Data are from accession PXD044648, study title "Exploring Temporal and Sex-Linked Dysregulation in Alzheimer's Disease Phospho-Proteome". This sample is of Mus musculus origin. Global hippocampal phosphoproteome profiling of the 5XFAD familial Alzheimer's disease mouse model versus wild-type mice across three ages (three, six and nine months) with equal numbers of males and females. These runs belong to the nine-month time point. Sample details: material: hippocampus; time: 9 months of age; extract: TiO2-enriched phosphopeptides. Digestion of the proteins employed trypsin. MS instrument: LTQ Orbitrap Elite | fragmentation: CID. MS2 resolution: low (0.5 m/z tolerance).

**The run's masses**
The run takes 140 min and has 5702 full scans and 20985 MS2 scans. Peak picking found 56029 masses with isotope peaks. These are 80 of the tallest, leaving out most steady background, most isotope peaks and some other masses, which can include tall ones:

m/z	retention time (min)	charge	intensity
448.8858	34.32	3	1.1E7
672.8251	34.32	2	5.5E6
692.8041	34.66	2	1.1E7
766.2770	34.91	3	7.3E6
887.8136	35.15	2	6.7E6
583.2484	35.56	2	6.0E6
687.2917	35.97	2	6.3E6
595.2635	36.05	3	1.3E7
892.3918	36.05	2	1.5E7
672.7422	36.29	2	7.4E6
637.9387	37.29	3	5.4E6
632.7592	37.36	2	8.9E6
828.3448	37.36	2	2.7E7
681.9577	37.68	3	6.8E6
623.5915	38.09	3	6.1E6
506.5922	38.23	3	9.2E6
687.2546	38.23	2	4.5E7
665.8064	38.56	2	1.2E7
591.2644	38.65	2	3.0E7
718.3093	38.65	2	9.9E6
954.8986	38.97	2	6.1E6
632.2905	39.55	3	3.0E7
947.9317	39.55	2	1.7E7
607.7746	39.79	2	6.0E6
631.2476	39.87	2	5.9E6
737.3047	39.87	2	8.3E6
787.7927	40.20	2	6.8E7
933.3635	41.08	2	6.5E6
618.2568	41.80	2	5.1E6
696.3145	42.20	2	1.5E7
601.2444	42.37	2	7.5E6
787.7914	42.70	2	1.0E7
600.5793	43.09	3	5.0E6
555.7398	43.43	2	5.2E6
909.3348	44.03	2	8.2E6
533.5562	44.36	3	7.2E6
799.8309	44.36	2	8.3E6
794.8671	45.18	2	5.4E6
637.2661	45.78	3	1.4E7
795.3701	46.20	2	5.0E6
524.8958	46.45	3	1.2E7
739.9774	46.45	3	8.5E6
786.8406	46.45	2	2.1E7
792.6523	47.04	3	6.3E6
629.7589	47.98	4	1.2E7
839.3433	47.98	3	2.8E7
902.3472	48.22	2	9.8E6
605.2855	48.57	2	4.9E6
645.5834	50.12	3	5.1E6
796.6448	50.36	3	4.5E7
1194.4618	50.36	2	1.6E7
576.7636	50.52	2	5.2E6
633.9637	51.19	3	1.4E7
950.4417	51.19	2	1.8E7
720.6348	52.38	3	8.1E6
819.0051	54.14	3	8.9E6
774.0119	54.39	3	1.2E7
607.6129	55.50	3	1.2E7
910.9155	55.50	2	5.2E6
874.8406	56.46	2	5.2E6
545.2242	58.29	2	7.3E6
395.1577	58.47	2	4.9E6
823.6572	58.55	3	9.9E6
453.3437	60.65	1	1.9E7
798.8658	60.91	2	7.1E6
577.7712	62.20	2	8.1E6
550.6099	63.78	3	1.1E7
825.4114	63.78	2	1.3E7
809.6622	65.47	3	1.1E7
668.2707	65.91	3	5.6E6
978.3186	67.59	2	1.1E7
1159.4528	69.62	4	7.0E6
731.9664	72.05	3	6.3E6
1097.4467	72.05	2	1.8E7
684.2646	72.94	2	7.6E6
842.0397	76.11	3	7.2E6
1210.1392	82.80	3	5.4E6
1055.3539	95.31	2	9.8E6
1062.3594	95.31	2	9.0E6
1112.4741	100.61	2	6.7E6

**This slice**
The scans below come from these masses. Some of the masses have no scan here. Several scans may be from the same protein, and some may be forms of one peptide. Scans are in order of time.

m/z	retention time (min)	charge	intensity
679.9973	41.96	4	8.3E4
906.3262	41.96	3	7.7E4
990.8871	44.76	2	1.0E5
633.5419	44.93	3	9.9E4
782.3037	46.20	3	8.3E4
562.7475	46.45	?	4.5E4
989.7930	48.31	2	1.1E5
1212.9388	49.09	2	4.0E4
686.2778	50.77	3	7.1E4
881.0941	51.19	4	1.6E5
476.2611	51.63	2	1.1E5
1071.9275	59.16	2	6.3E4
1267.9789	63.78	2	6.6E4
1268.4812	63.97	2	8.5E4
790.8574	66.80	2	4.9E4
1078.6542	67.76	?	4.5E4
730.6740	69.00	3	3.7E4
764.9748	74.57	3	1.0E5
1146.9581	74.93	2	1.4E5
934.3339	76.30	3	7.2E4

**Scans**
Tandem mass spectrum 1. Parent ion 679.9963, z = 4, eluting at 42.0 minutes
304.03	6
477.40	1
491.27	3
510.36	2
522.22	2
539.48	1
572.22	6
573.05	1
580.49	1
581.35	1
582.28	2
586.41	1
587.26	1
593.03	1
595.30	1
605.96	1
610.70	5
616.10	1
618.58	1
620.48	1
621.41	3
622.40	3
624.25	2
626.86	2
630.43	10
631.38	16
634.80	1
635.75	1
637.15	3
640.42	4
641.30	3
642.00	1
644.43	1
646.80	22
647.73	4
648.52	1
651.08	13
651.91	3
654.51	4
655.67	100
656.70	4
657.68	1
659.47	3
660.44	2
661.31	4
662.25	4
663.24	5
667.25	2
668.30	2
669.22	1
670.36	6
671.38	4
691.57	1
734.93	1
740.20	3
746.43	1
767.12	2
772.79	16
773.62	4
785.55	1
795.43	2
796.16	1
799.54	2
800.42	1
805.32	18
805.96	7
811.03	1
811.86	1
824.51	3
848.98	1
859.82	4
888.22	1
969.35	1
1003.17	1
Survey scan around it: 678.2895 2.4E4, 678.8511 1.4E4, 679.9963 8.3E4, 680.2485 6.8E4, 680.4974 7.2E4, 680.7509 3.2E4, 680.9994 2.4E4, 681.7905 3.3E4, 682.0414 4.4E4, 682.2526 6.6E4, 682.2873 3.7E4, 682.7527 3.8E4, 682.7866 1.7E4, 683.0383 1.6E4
Hits:
- (pyro)-QLDHES(ph)DDADREDEERS(ph)QDER, probability 0.95
What each peak is: 304.03 y2; 624.25 b11-98^2; 655.67 p-98^4; 772.79 b19-98^3; 795.43 b13^2; 805.32 b19^3; 859.82 b14^2

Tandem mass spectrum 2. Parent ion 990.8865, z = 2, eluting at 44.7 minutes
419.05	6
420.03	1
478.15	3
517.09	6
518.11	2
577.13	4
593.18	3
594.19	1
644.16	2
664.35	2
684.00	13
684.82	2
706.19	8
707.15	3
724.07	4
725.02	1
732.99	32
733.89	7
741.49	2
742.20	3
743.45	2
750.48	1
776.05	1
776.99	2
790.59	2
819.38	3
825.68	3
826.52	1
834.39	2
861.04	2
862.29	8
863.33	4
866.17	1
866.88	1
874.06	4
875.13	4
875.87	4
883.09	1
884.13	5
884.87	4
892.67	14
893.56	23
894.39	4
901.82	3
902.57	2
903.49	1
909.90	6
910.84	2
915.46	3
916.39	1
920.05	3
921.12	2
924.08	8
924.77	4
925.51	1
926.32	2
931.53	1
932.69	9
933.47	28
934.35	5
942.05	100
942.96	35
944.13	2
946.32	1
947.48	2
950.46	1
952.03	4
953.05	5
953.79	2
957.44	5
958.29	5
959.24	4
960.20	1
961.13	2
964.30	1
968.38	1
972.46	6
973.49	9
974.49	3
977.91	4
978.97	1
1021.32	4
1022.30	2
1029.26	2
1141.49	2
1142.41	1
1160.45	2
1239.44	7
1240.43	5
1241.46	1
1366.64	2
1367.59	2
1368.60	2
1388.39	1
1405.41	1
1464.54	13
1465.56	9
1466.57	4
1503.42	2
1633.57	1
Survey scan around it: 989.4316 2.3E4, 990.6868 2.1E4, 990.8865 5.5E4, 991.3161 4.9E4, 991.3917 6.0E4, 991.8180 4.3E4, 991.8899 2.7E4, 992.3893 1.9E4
Hits:
- SM(ox)S(ph)DPKPLS(ph)PTADESSR, probability 0.55
- S(ph)M(ox)SDPKPLS(ph)PTADESSR, probability 0.35
- SM(ox)S(ph)DPKPLSPT(ph)ADESSR, probability 0.05
What each peak is for the leading candidate: 419.05 b4-98; 420.03 b4-98 isotope; 478.15 y4; 517.09 b4; 518.11 b4 isotope; 593.18 y5; 594.19 y5 isotope; 644.16 b6-98; 684.00 y13-98^2 or y12^2; 724.07 b6-18; 725.02 b6-18 isotope; 732.99 y13^2; 742.20 b6; 862.29 y8; 863.33 y8 isotope; 942.05 p-98^2; 1021.32 b9-98; 1022.30 b9-98 isotope; 1029.26 y9; 1141.49 y11-98; 1239.44 y11; 1240.43 y11 isotope; 1366.64 y13-98; 1367.59 y12; 1368.60 y12 isotope; 1405.41 b13-98; 1464.54 y13; 1465.56 y13 isotope; 1503.42 b13

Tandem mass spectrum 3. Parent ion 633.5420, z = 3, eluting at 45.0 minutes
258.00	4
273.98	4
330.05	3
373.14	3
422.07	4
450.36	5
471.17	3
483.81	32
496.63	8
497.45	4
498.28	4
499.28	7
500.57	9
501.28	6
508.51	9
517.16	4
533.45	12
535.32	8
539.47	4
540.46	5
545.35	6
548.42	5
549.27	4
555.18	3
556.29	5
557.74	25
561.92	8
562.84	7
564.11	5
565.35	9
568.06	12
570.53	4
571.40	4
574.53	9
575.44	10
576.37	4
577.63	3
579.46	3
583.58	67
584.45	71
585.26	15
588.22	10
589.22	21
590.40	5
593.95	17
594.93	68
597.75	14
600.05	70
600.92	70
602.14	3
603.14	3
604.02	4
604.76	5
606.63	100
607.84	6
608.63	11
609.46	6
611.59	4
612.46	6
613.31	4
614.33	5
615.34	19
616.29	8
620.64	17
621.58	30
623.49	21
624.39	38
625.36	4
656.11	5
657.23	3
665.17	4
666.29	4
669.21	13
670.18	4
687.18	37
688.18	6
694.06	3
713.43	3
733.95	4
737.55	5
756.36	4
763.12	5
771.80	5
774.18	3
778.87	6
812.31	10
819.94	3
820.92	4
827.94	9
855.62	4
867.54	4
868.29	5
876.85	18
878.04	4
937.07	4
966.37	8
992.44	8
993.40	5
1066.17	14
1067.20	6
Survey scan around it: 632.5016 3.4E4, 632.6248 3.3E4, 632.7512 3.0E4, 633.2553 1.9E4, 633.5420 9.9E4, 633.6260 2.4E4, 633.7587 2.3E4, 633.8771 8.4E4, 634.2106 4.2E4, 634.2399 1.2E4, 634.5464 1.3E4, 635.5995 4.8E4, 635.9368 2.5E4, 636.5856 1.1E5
Hits:
- EEEEGIS(ph)QESS(ph)EEEQ, probability 0.35
- EEEEGIS(ph)QES(ph)SEEEQ, probability 0.30
- EEEEGISQES(ph)S(ph)EEEQ, probability 0.25
What each peak is for the leading candidate: 600.05 b10^2; 600.92 p-98^3; 603.14 y5-98; 669.21 b6-18; 670.18 b6-18 isotope; 687.18 b6; 688.18 b6 isotope; 812.31 b13^2; 827.94 b14-98^2; 876.85 b14^2

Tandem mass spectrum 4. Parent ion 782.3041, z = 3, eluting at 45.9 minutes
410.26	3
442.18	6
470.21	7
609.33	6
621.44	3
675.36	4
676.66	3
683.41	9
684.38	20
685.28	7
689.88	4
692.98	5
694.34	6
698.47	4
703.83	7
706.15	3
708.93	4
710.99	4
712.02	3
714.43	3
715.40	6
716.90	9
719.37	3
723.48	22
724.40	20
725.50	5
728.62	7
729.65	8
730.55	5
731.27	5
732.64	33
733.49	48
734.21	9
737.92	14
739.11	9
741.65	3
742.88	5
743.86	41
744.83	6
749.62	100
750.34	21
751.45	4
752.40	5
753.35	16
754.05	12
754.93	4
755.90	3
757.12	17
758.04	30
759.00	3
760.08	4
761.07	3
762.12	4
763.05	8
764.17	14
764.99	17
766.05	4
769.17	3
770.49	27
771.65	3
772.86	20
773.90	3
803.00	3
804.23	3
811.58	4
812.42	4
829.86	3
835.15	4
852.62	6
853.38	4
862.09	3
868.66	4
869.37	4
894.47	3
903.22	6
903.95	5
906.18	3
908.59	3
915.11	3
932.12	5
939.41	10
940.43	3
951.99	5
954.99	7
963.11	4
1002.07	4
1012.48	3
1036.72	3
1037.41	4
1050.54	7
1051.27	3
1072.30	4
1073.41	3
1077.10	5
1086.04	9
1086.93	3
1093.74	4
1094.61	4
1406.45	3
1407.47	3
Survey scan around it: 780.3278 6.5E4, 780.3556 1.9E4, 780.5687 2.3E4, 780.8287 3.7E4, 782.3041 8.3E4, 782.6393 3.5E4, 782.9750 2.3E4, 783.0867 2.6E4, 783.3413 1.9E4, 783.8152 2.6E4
Hits:
- RAS(ph)YDSVEDSSESENS(ph)PVAR, probability 0.40
- RASYDSVEDS(ph)SESENS(ph)PVAR, probability 0.25
- RASYDS(ph)VEDSSESENS(ph)PVAR, probability 0.20
- RASYDSVEDSS(ph)ESENS(ph)PVAR, probability 0.10
What each peak is for the leading candidate: 442.18 y4; 609.33 y5; 698.47 b13-98^2; 723.48 y6; 743.86 y13^2; 749.62 p-98^3; 763.05 b14-98^2; 939.41 y8; 940.43 y8 isotope; 951.99 b17-98^2; 1086.04 b19^2 or y19-18^2; 1406.45 b12; 1407.47 b12 isotope

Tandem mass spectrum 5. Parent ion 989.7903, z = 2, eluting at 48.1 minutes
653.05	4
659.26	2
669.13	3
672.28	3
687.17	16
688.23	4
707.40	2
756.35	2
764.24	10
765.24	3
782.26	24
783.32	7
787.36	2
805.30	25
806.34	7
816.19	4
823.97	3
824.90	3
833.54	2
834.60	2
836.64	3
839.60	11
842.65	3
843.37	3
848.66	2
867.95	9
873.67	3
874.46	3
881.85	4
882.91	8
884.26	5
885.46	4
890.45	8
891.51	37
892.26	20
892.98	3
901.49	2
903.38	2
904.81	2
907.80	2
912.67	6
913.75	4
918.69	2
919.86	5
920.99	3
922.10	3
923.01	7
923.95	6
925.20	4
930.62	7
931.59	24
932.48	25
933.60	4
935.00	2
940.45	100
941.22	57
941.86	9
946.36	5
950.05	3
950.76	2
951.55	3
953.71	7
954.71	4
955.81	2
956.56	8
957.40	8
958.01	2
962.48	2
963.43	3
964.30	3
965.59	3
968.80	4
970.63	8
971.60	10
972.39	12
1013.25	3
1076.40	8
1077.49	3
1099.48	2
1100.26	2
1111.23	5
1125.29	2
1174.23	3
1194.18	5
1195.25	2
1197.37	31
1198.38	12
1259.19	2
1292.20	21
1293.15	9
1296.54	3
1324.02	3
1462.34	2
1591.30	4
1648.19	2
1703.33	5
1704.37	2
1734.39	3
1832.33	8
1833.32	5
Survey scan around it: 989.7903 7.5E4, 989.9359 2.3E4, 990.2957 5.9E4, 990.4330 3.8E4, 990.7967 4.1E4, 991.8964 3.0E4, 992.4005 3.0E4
Hits:
- EEEEGIS(ph)QES(ph)S(ph)EEEQ, probability 0.98
What each peak is: 659.26 a6; 669.13 b6-18; 687.17 b6; 688.23 b6 isotope; 756.35 b7-98; 867.95 y6; 884.26 b8-98; 940.45 p-98^2; 1013.25 b9-98; 1111.23 b9; 1125.29 y8; 1194.18 y9-98; 1195.25 y9-98 isotope; 1292.20 y9; 1293.15 y9 isotope; 1462.34 y11; 1591.30 y12; 1734.39 b14-98

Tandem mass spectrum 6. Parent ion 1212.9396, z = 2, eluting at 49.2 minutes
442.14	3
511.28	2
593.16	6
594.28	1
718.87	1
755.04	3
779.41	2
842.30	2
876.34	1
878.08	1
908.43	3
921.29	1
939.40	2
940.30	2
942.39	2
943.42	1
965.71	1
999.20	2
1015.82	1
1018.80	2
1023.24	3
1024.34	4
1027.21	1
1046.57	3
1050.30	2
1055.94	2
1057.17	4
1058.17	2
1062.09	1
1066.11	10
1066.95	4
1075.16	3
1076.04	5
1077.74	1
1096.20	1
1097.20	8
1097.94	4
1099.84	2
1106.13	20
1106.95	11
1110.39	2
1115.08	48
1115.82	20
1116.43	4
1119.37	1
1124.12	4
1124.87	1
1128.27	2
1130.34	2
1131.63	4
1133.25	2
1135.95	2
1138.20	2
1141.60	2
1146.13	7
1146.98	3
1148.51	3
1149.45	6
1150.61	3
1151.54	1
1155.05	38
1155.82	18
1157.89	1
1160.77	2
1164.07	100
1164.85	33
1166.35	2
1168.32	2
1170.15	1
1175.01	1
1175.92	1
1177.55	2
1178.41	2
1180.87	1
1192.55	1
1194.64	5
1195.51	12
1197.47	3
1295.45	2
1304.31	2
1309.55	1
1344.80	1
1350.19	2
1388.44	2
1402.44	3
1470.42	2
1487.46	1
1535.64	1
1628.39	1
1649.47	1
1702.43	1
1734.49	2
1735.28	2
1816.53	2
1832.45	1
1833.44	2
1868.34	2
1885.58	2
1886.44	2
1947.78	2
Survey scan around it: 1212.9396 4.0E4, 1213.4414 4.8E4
Hits:
- RASYDSVEDSS(ph)ES(ph)ENS(ph)PVAR, probability 0.55
- RASYDSVEDS(ph)SES(ph)ENS(ph)PVAR, probability 0.25
- RASYDSVEDS(ph)S(ph)ESENS(ph)PVAR, probability 0.10
What each peak is for the leading candidate: 442.14 y4; 511.28 y5-98; 593.16 b5; 594.28 b5 isotope; 779.41 b7; 908.43 b8; 1023.24 b9; 1110.39 b10; 1148.51 y9; 1164.07 p-98^2; 1402.44 y11; 1734.49 y15-98; 1885.58 b16-98; 1886.44 b16-98 isotope

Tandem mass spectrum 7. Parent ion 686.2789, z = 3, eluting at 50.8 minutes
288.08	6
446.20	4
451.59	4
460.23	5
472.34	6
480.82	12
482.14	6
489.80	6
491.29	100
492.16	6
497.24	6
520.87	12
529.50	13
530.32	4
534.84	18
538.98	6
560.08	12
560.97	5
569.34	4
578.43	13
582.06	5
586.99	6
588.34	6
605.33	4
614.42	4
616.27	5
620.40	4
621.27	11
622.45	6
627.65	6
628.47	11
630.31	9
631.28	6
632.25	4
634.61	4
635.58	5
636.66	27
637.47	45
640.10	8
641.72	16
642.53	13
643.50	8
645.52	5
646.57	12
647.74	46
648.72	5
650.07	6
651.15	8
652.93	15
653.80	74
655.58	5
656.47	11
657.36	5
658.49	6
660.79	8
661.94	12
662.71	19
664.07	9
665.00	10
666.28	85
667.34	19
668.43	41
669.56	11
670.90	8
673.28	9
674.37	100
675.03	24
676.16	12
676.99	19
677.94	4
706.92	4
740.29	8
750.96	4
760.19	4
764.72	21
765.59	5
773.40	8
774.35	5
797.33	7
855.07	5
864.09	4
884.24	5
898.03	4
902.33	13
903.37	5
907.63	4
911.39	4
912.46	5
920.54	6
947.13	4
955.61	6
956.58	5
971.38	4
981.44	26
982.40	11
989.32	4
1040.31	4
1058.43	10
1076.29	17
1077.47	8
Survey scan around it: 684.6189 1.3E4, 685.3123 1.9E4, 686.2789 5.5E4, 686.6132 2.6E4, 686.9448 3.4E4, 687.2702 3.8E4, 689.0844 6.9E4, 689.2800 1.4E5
Hits:
- KDS(ph)FSQESSPSS(ph)PSDLAK, probability 0.70
- KDSFS(ph)QESSPSS(ph)PSDLAK, probability 0.20
What each peak is for the leading candidate: 460.23 b4-98; 489.80 b9-98^2; 491.29 y9^2; 534.84 y10^2; 578.43 y11^2 or b10-18^2; 630.31 y6; 653.80 p-98^3; 773.40 b6; 902.33 b7; 903.37 b7 isotope; 971.38 b8-18; 981.44 y9; 982.40 y9 isotope; 989.32 b8; 1058.43 b9-18; 1076.29 b9; 1077.47 b9 isotope

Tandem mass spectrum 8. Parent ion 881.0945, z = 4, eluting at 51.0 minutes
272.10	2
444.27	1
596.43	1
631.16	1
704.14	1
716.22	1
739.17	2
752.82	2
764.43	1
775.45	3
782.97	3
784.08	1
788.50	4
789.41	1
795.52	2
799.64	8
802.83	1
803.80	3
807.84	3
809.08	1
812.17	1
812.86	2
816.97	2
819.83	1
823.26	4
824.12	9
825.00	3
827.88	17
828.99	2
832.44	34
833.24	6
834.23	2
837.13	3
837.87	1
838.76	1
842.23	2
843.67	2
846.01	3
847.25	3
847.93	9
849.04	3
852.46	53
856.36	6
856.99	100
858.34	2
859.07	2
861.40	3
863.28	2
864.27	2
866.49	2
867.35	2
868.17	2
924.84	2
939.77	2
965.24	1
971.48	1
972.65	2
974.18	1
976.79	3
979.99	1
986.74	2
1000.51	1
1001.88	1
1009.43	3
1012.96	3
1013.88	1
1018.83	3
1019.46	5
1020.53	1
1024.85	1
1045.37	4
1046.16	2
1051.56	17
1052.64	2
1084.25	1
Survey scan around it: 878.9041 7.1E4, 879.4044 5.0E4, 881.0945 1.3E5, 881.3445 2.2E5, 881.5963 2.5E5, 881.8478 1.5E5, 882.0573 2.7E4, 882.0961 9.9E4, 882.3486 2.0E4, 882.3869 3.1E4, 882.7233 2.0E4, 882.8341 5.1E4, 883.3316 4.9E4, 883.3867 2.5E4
Hits:
- LDHELS(ph)LDRESEAGTGS(ph)SEHEDGEREGS(ph)PR, probability 0.25
- LDHELS(ph)LDRESEAGTGSS(ph)EHEDGEREGS(ph)PR, probability 0.20
- LDHELS(ph)LDRESEAGTGS(ph)S(ph)EHEDGEREGSPR, probability 0.10
- LDHELSLDRES(ph)EAGTGS(ph)SEHEDGEREGS(ph)PR, probability 0.05
What each peak is for the leading candidate: 272.10 y2; 775.45 b6; 852.46 b22^3; 856.99 p-98^4; 866.49 y14^2; 1051.56 b28-98^3

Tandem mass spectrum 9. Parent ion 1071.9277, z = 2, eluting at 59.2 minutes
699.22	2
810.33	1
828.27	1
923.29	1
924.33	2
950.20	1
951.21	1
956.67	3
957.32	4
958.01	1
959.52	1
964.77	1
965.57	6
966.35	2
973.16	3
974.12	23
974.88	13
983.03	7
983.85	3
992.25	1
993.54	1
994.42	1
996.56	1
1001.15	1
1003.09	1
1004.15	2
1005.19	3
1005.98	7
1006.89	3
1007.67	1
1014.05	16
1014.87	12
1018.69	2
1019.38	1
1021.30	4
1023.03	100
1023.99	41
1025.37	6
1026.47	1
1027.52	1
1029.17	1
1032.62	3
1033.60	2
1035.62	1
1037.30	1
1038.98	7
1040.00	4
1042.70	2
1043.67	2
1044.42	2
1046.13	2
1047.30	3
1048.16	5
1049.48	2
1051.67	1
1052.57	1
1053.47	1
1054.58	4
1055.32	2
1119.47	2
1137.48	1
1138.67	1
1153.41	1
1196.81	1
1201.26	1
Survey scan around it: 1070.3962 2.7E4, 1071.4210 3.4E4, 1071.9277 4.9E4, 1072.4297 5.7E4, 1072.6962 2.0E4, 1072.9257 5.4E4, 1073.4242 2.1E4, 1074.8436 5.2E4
Hits:
- DQFGS(ph)SHS(ph)LPEVQQHMR, probability 0.35
- DQFGSS(ph)HS(ph)LPEVQQHMR, probability 0.35
- DQFGS(ph)S(ph)HSLPEVQQHMR, probability 0.20
What each peak is for the leading candidate: 965.57 y16-98^2; 1021.30 b9-98; 1023.03 p-98^2

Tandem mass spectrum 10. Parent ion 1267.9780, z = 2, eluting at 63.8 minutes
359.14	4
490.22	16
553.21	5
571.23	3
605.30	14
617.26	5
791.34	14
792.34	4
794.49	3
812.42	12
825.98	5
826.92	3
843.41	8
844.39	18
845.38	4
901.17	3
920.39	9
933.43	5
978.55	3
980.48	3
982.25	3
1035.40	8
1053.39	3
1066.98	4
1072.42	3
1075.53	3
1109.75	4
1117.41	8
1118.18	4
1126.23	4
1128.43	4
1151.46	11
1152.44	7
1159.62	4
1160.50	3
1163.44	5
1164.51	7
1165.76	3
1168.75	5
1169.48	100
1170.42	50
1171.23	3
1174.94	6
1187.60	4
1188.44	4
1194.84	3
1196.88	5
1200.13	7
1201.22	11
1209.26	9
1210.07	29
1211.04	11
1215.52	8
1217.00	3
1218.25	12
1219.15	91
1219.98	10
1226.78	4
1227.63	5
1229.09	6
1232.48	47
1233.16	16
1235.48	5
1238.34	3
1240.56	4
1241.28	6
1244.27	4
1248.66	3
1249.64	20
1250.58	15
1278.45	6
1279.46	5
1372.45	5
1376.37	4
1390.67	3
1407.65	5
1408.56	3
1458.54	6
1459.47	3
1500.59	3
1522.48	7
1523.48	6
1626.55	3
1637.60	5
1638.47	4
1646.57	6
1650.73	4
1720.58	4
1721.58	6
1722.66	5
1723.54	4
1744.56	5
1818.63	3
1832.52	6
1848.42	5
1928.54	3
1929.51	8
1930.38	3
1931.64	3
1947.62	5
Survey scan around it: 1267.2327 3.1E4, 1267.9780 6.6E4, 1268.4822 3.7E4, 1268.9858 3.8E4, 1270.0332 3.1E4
Hits:
- SVDTS(ph)VQTDDEDQDEWDMPSR, probability 0.50
- SVDTSVQT(ph)DDEDQDEWDMPSR, probability 0.35
- SVDT(ph)SVQTDDEDQDEWDMPSR, probability 0.05
What each peak is for the leading candidate: 359.14 y3; 490.22 y4; 571.23 b6-98; 605.30 y5; 791.34 y6; 792.34 y6 isotope; 920.39 y7; 1035.40 y8; 1066.98 y17^2; 1117.41 y18^2; 1128.43 b10; 1163.44 y9; 1174.94 y19^2; 1215.52 y20-18^2; 1219.15 p-98^2; 1278.45 y10; 1279.46 y10 isotope; 1372.45 b12; 1407.65 y11; 1408.56 y11 isotope; 1500.59 b13; 1522.48 y12; 1523.48 y12 isotope; 1637.60 y13; 1638.47 y13 isotope; 1646.57 b15-98; 1720.58 y14-18; 1721.58 y14-17; 1722.66 y14-17 isotope; 1744.56 b15

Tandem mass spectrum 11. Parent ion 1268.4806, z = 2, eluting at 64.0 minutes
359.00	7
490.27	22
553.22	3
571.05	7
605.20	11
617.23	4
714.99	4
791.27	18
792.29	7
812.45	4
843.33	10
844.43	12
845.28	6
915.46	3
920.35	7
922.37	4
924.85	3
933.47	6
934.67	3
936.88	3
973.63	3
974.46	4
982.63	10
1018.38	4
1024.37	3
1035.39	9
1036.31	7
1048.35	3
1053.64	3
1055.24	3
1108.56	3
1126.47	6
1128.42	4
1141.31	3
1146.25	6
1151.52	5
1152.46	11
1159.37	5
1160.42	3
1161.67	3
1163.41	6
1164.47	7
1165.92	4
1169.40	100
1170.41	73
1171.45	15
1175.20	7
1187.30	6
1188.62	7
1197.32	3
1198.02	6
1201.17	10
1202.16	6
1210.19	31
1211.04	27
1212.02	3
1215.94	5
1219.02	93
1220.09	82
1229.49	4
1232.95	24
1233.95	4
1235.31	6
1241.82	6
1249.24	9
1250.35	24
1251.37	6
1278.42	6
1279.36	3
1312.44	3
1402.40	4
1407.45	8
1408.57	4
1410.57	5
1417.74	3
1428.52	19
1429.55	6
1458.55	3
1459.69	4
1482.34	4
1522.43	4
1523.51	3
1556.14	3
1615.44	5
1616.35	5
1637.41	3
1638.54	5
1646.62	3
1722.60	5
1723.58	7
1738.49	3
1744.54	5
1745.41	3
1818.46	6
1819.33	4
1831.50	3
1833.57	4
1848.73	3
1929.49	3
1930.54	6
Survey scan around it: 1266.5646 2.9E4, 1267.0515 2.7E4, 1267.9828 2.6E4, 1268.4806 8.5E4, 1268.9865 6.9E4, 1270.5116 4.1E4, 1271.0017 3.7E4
Hits:
- SVDTSVQT(ph)DDEDQDEWDMPSR picked at isotope +1, probability 0.70
- S(ph)VDTSVQTDDEDQDEWDMPSR picked at isotope +1, probability 0.20
What each peak is for the leading candidate: 359.00 y3; 490.27 y4 or b5; 605.20 y5; 791.27 y6; 792.29 y6 isotope; 915.46 b9-98; 920.35 y7; 1035.39 y8; 1036.31 y8 isotope; 1128.42 b10; 1159.37 b11-98; 1160.42 b11-98 isotope; 1163.41 y9; 1219.02 p-98^2; 1278.42 y10; 1279.36 y10 isotope; 1402.40 b13-98; 1407.45 y11; 1408.57 y11 isotope; 1522.43 y12; 1523.51 y12 isotope; 1615.44 b14; 1616.35 b14 isotope; 1646.62 b15-98; 1744.54 b15; 1745.41 b15 isotope; 1818.46 y14; 1819.33 y14 isotope; 1848.73 y15-98; 1929.49 y15-17; 1930.54 b16

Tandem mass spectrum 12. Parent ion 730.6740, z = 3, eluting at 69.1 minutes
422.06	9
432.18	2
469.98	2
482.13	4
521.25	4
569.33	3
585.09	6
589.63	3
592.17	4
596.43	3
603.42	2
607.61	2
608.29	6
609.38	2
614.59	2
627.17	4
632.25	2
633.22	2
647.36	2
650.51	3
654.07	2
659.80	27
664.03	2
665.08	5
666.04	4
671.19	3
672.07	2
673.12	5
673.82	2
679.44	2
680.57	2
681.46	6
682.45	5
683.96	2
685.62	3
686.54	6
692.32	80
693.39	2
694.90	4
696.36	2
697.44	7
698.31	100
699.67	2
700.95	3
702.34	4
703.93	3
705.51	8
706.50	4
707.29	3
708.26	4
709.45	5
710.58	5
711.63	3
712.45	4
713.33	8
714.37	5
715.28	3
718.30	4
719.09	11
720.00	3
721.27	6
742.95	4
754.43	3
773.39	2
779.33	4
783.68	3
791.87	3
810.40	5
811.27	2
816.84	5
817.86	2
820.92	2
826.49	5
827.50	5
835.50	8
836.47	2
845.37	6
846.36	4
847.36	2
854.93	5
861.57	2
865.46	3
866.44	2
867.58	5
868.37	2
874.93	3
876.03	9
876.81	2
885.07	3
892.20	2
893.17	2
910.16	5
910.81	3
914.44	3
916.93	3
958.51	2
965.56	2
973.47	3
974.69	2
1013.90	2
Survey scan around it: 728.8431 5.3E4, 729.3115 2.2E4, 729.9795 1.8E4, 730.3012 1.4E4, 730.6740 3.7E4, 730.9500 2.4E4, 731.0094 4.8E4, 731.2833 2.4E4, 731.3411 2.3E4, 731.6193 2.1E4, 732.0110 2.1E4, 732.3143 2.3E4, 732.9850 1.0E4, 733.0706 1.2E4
Hits:
- LPTAVSLYS(ph)PTDEQSVM(ox)QK, probability 0.98
What each peak is: 422.06 y3; 521.25 y4; 569.33 b6; 608.29 y5; 609.38 y5 isotope; 698.31 p-98^3; 719.09 b13-18^2 or y6-17; 845.37 b8; 846.36 b8 isotope; 865.46 y7; 866.44 y7 isotope; 876.03 b16-18^2

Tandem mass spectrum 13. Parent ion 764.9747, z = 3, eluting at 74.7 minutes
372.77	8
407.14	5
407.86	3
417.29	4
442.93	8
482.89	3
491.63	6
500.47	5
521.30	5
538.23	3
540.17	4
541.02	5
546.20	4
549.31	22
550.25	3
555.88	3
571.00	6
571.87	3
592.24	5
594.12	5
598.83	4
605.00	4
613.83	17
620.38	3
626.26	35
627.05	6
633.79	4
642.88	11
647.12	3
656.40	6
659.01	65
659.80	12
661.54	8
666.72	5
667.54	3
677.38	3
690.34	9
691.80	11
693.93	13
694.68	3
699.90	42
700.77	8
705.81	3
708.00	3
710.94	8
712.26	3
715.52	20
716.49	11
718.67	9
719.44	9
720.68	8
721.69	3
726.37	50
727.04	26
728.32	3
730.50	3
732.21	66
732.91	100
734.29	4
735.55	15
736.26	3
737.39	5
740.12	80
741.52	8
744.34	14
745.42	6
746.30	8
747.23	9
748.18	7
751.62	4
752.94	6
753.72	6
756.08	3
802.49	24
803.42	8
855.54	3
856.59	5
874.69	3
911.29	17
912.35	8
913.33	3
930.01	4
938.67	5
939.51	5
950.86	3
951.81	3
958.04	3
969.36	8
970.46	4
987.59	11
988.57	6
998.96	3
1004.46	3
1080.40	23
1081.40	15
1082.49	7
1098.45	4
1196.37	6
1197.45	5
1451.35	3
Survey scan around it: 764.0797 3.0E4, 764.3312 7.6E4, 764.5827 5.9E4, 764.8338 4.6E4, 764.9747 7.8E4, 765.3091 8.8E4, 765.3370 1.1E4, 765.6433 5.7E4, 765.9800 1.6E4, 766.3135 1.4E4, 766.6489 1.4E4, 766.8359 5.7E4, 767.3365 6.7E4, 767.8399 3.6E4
Hits:
- T(ph)PPSNLS(ph)PIEDAS(ph)PTEELR, probability 0.65
- TPPS(ph)NLS(ph)PIEDAS(ph)PTEELR, probability 0.30
What each peak is for the leading candidate: 372.77 y6^2; 417.29 y3; 442.93 y8-98^2; 546.20 y4; 549.31 y9^2 or a5; 592.24 b6-98; 613.83 y10^2; 642.88 b12-98^2; 690.34 b6; 691.80 b12^2; 718.67 y12^2; 726.37 b13-98^2; 732.21 p-98^3; 744.34 y6; 745.42 y6 isotope; 802.49 y13^2; 911.29 y7; 912.35 y7 isotope; 969.36 b9-98; 970.46 b9-98 isotope; 1080.40 y9-17; 1081.40 y9-17 isotope; 1098.45 b10-98; 1196.37 b10; 1197.45 b10 isotope

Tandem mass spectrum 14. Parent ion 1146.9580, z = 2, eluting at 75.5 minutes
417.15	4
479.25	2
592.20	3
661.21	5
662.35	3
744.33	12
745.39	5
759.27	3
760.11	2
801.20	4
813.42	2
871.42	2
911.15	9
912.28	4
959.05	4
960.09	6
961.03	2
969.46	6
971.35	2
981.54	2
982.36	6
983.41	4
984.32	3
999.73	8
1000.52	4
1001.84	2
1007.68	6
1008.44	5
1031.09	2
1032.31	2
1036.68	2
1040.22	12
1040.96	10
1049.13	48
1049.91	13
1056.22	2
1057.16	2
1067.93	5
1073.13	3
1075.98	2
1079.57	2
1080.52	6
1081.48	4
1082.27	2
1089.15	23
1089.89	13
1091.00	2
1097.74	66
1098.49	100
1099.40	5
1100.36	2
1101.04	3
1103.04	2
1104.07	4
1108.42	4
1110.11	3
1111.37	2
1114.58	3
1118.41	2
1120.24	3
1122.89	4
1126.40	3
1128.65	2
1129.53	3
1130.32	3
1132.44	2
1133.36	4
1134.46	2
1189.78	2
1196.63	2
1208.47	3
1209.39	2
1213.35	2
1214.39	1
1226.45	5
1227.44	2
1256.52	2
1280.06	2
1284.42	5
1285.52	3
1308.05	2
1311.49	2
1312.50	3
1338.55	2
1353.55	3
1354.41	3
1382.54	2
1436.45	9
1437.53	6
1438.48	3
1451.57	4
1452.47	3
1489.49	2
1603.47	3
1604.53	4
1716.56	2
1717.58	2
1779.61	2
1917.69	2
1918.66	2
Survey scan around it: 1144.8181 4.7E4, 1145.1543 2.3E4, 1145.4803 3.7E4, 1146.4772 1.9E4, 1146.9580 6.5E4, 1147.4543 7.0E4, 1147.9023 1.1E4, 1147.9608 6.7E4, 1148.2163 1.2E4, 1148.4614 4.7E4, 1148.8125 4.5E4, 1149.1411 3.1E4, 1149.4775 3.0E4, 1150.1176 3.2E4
Hits:
- T(ph)PPSNLS(ph)PIEDAS(ph)PTEELR, probability 0.95
What each peak is: 417.15 y3; 479.25 b5-98; 592.20 b6-98; 744.33 y6; 745.39 y6 isotope; 759.27 b7-98; 760.11 b7-98 isotope; 813.42 y7-98; 911.15 y7; 912.28 y7 isotope; 969.46 b9-98; 982.36 y8; 983.41 y8 isotope; 1049.13 b9-18; 1097.74 p-98^2; 1128.65 y10-98; 1208.47 y10-18; 1213.35 b11-98; 1214.39 b11-98 isotope; 1226.45 y10; 1227.44 y10 isotope; 1284.42 b12-98; 1285.52 b12-98 isotope; 1311.49 b11; 1338.55 y12-98; 1382.54 b12; 1436.45 y12; 1437.53 y12 isotope; 1451.57 b13-98; 1452.47 b13-98 isotope; 1603.47 y13; 1604.53 y13 isotope; 1917.69 y16; 1918.66 y16 isotope

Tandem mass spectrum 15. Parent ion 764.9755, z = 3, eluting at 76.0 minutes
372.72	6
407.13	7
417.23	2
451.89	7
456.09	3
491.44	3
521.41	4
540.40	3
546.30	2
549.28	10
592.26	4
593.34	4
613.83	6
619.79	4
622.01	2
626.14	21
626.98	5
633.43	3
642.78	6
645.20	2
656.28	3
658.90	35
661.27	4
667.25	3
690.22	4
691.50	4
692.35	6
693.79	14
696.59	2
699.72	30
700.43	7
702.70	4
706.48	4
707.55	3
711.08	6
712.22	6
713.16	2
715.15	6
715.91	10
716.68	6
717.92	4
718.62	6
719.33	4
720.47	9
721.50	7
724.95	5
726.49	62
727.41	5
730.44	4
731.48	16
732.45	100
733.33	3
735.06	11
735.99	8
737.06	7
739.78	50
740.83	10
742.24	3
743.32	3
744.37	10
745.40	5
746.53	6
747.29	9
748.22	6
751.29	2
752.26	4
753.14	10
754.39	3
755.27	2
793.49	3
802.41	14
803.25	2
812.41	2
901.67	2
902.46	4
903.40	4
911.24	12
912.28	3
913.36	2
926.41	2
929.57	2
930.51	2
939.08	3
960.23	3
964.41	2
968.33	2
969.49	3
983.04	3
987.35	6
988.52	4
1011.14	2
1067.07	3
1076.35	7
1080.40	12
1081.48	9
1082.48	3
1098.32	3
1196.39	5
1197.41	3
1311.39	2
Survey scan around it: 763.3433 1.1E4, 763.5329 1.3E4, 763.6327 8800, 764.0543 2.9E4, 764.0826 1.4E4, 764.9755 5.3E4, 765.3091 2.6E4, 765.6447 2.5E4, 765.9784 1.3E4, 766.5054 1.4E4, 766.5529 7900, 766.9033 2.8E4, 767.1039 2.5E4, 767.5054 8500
Hits: no confident match

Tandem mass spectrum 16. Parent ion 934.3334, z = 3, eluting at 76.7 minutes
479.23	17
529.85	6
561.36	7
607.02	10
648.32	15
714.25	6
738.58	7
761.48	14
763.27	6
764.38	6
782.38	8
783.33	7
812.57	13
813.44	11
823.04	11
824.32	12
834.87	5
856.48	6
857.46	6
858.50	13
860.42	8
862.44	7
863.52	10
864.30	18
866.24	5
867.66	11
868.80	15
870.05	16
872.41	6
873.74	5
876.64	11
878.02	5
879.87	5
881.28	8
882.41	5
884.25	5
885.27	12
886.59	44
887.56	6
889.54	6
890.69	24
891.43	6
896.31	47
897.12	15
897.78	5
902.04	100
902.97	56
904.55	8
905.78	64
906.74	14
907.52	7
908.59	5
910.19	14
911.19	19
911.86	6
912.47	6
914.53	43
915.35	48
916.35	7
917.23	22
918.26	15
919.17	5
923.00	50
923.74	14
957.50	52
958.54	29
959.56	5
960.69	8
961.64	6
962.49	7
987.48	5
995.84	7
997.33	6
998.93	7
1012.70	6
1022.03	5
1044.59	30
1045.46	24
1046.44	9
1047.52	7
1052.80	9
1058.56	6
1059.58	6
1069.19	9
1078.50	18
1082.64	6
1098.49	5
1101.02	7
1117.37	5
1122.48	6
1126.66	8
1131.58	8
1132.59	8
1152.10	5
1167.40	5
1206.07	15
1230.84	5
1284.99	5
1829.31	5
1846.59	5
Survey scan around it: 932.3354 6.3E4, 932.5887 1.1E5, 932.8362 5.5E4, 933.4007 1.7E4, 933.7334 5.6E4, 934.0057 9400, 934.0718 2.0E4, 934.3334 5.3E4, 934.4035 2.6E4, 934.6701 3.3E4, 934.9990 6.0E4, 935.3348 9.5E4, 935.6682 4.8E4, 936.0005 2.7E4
Hits:
- SSC(cam)SEYS(ph)PSIES(ph)DPEGFEIS(ph)PEK, probability 0.75
- S(ph)SC(cam)SEYSPSIES(ph)DPEGFEIS(ph)PEK, probability 0.05
What each peak is for the leading candidate: 607.02 y10^2; 714.25 b6; 763.27 y13-98^2; 764.38 y6-18; 782.38 y6; 812.57 y13^2; 863.52 y15-98^2; 868.80 y14^2; 881.28 b7; 882.41 b7 isotope; 902.04 p-98^3; 911.86 y16-98^2; 960.69 y16^2; 1044.59 y17^2; 1082.64 b19-98^2; 1098.49 y9-17; 1131.58 b19^2; 1206.07 b20-18^2

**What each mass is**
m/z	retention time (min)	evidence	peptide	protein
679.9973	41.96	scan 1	(pyro)-QLDHES(ph)DDADREDEERS(ph)QDER	Dmxl2
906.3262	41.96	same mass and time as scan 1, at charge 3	(pyro)-QLDHES(ph)DDADREDEERS(ph)QDER	Dmxl2
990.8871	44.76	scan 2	SM(ox)S(ph)DPKPLS(ph)PTADESSR (site uncertain)	Pclo
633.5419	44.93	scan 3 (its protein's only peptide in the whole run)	EEEEGIS(ph)QESS(ph)EEEQ (site uncertain)	Hmga1 (rests on one peptide)
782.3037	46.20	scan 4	RAS(ph)YDSVEDSSESENS(ph)PVAR (site uncertain)	Pclo
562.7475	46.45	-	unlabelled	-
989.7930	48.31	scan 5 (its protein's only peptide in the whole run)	EEEEGIS(ph)QES(ph)S(ph)EEEQ	Hmga1 (rests on one peptide)
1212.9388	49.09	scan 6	RASYDSVEDSS(ph)ES(ph)ENS(ph)PVAR (site uncertain)	Pclo
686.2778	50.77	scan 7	KDS(ph)FSQESSPSS(ph)PSDLAK (site uncertain)	Pclo
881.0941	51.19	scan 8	LDHELS(ph)LDRESEAGTGS(ph)SEHEDGEREGS(ph)PR (only a guess)	Dmxl2, if the peptide is right
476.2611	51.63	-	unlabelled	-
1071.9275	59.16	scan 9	DQFGS(ph)SHS(ph)LPEVQQHMR (site uncertain)	Pclo
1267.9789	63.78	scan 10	SVDTS(ph)VQTDDEDQDEWDMPSR (site uncertain)	Pclo
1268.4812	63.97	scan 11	SVDTSVQT(ph)DDEDQDEWDMPSR picked at isotope +1 (site uncertain)	Pclo
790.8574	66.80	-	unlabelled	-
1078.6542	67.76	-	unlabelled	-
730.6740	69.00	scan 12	LPTAVSLYS(ph)PTDEQSVM(ox)QK	Pclo
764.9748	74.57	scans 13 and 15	T(ph)PPSNLS(ph)PIEDAS(ph)PTEELR (site uncertain)	Pclo (or a close relative)
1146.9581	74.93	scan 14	T(ph)PPSNLS(ph)PIEDAS(ph)PTEELR	Pclo (or a close relative)
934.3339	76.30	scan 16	SSC(cam)SEYS(ph)PSIES(ph)DPEGFEIS(ph)PEK (uncertain)	Pclo, if the peptide is right

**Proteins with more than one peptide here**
- Scans 2, 4, 6, 7, 9, 10, 11, 12, 13 and 14: 7 peptides of Protein piccolo (Pclo, Q9QYX7). These scans cover residues 1330-1347, 1442-1461, 1760-1778, 1821-1839, 3396-3416, 3608-3624 and 4318-4334 of its 5068 residues. 1 of the peptides could also come from a close relative. Scan 16 may belong here too.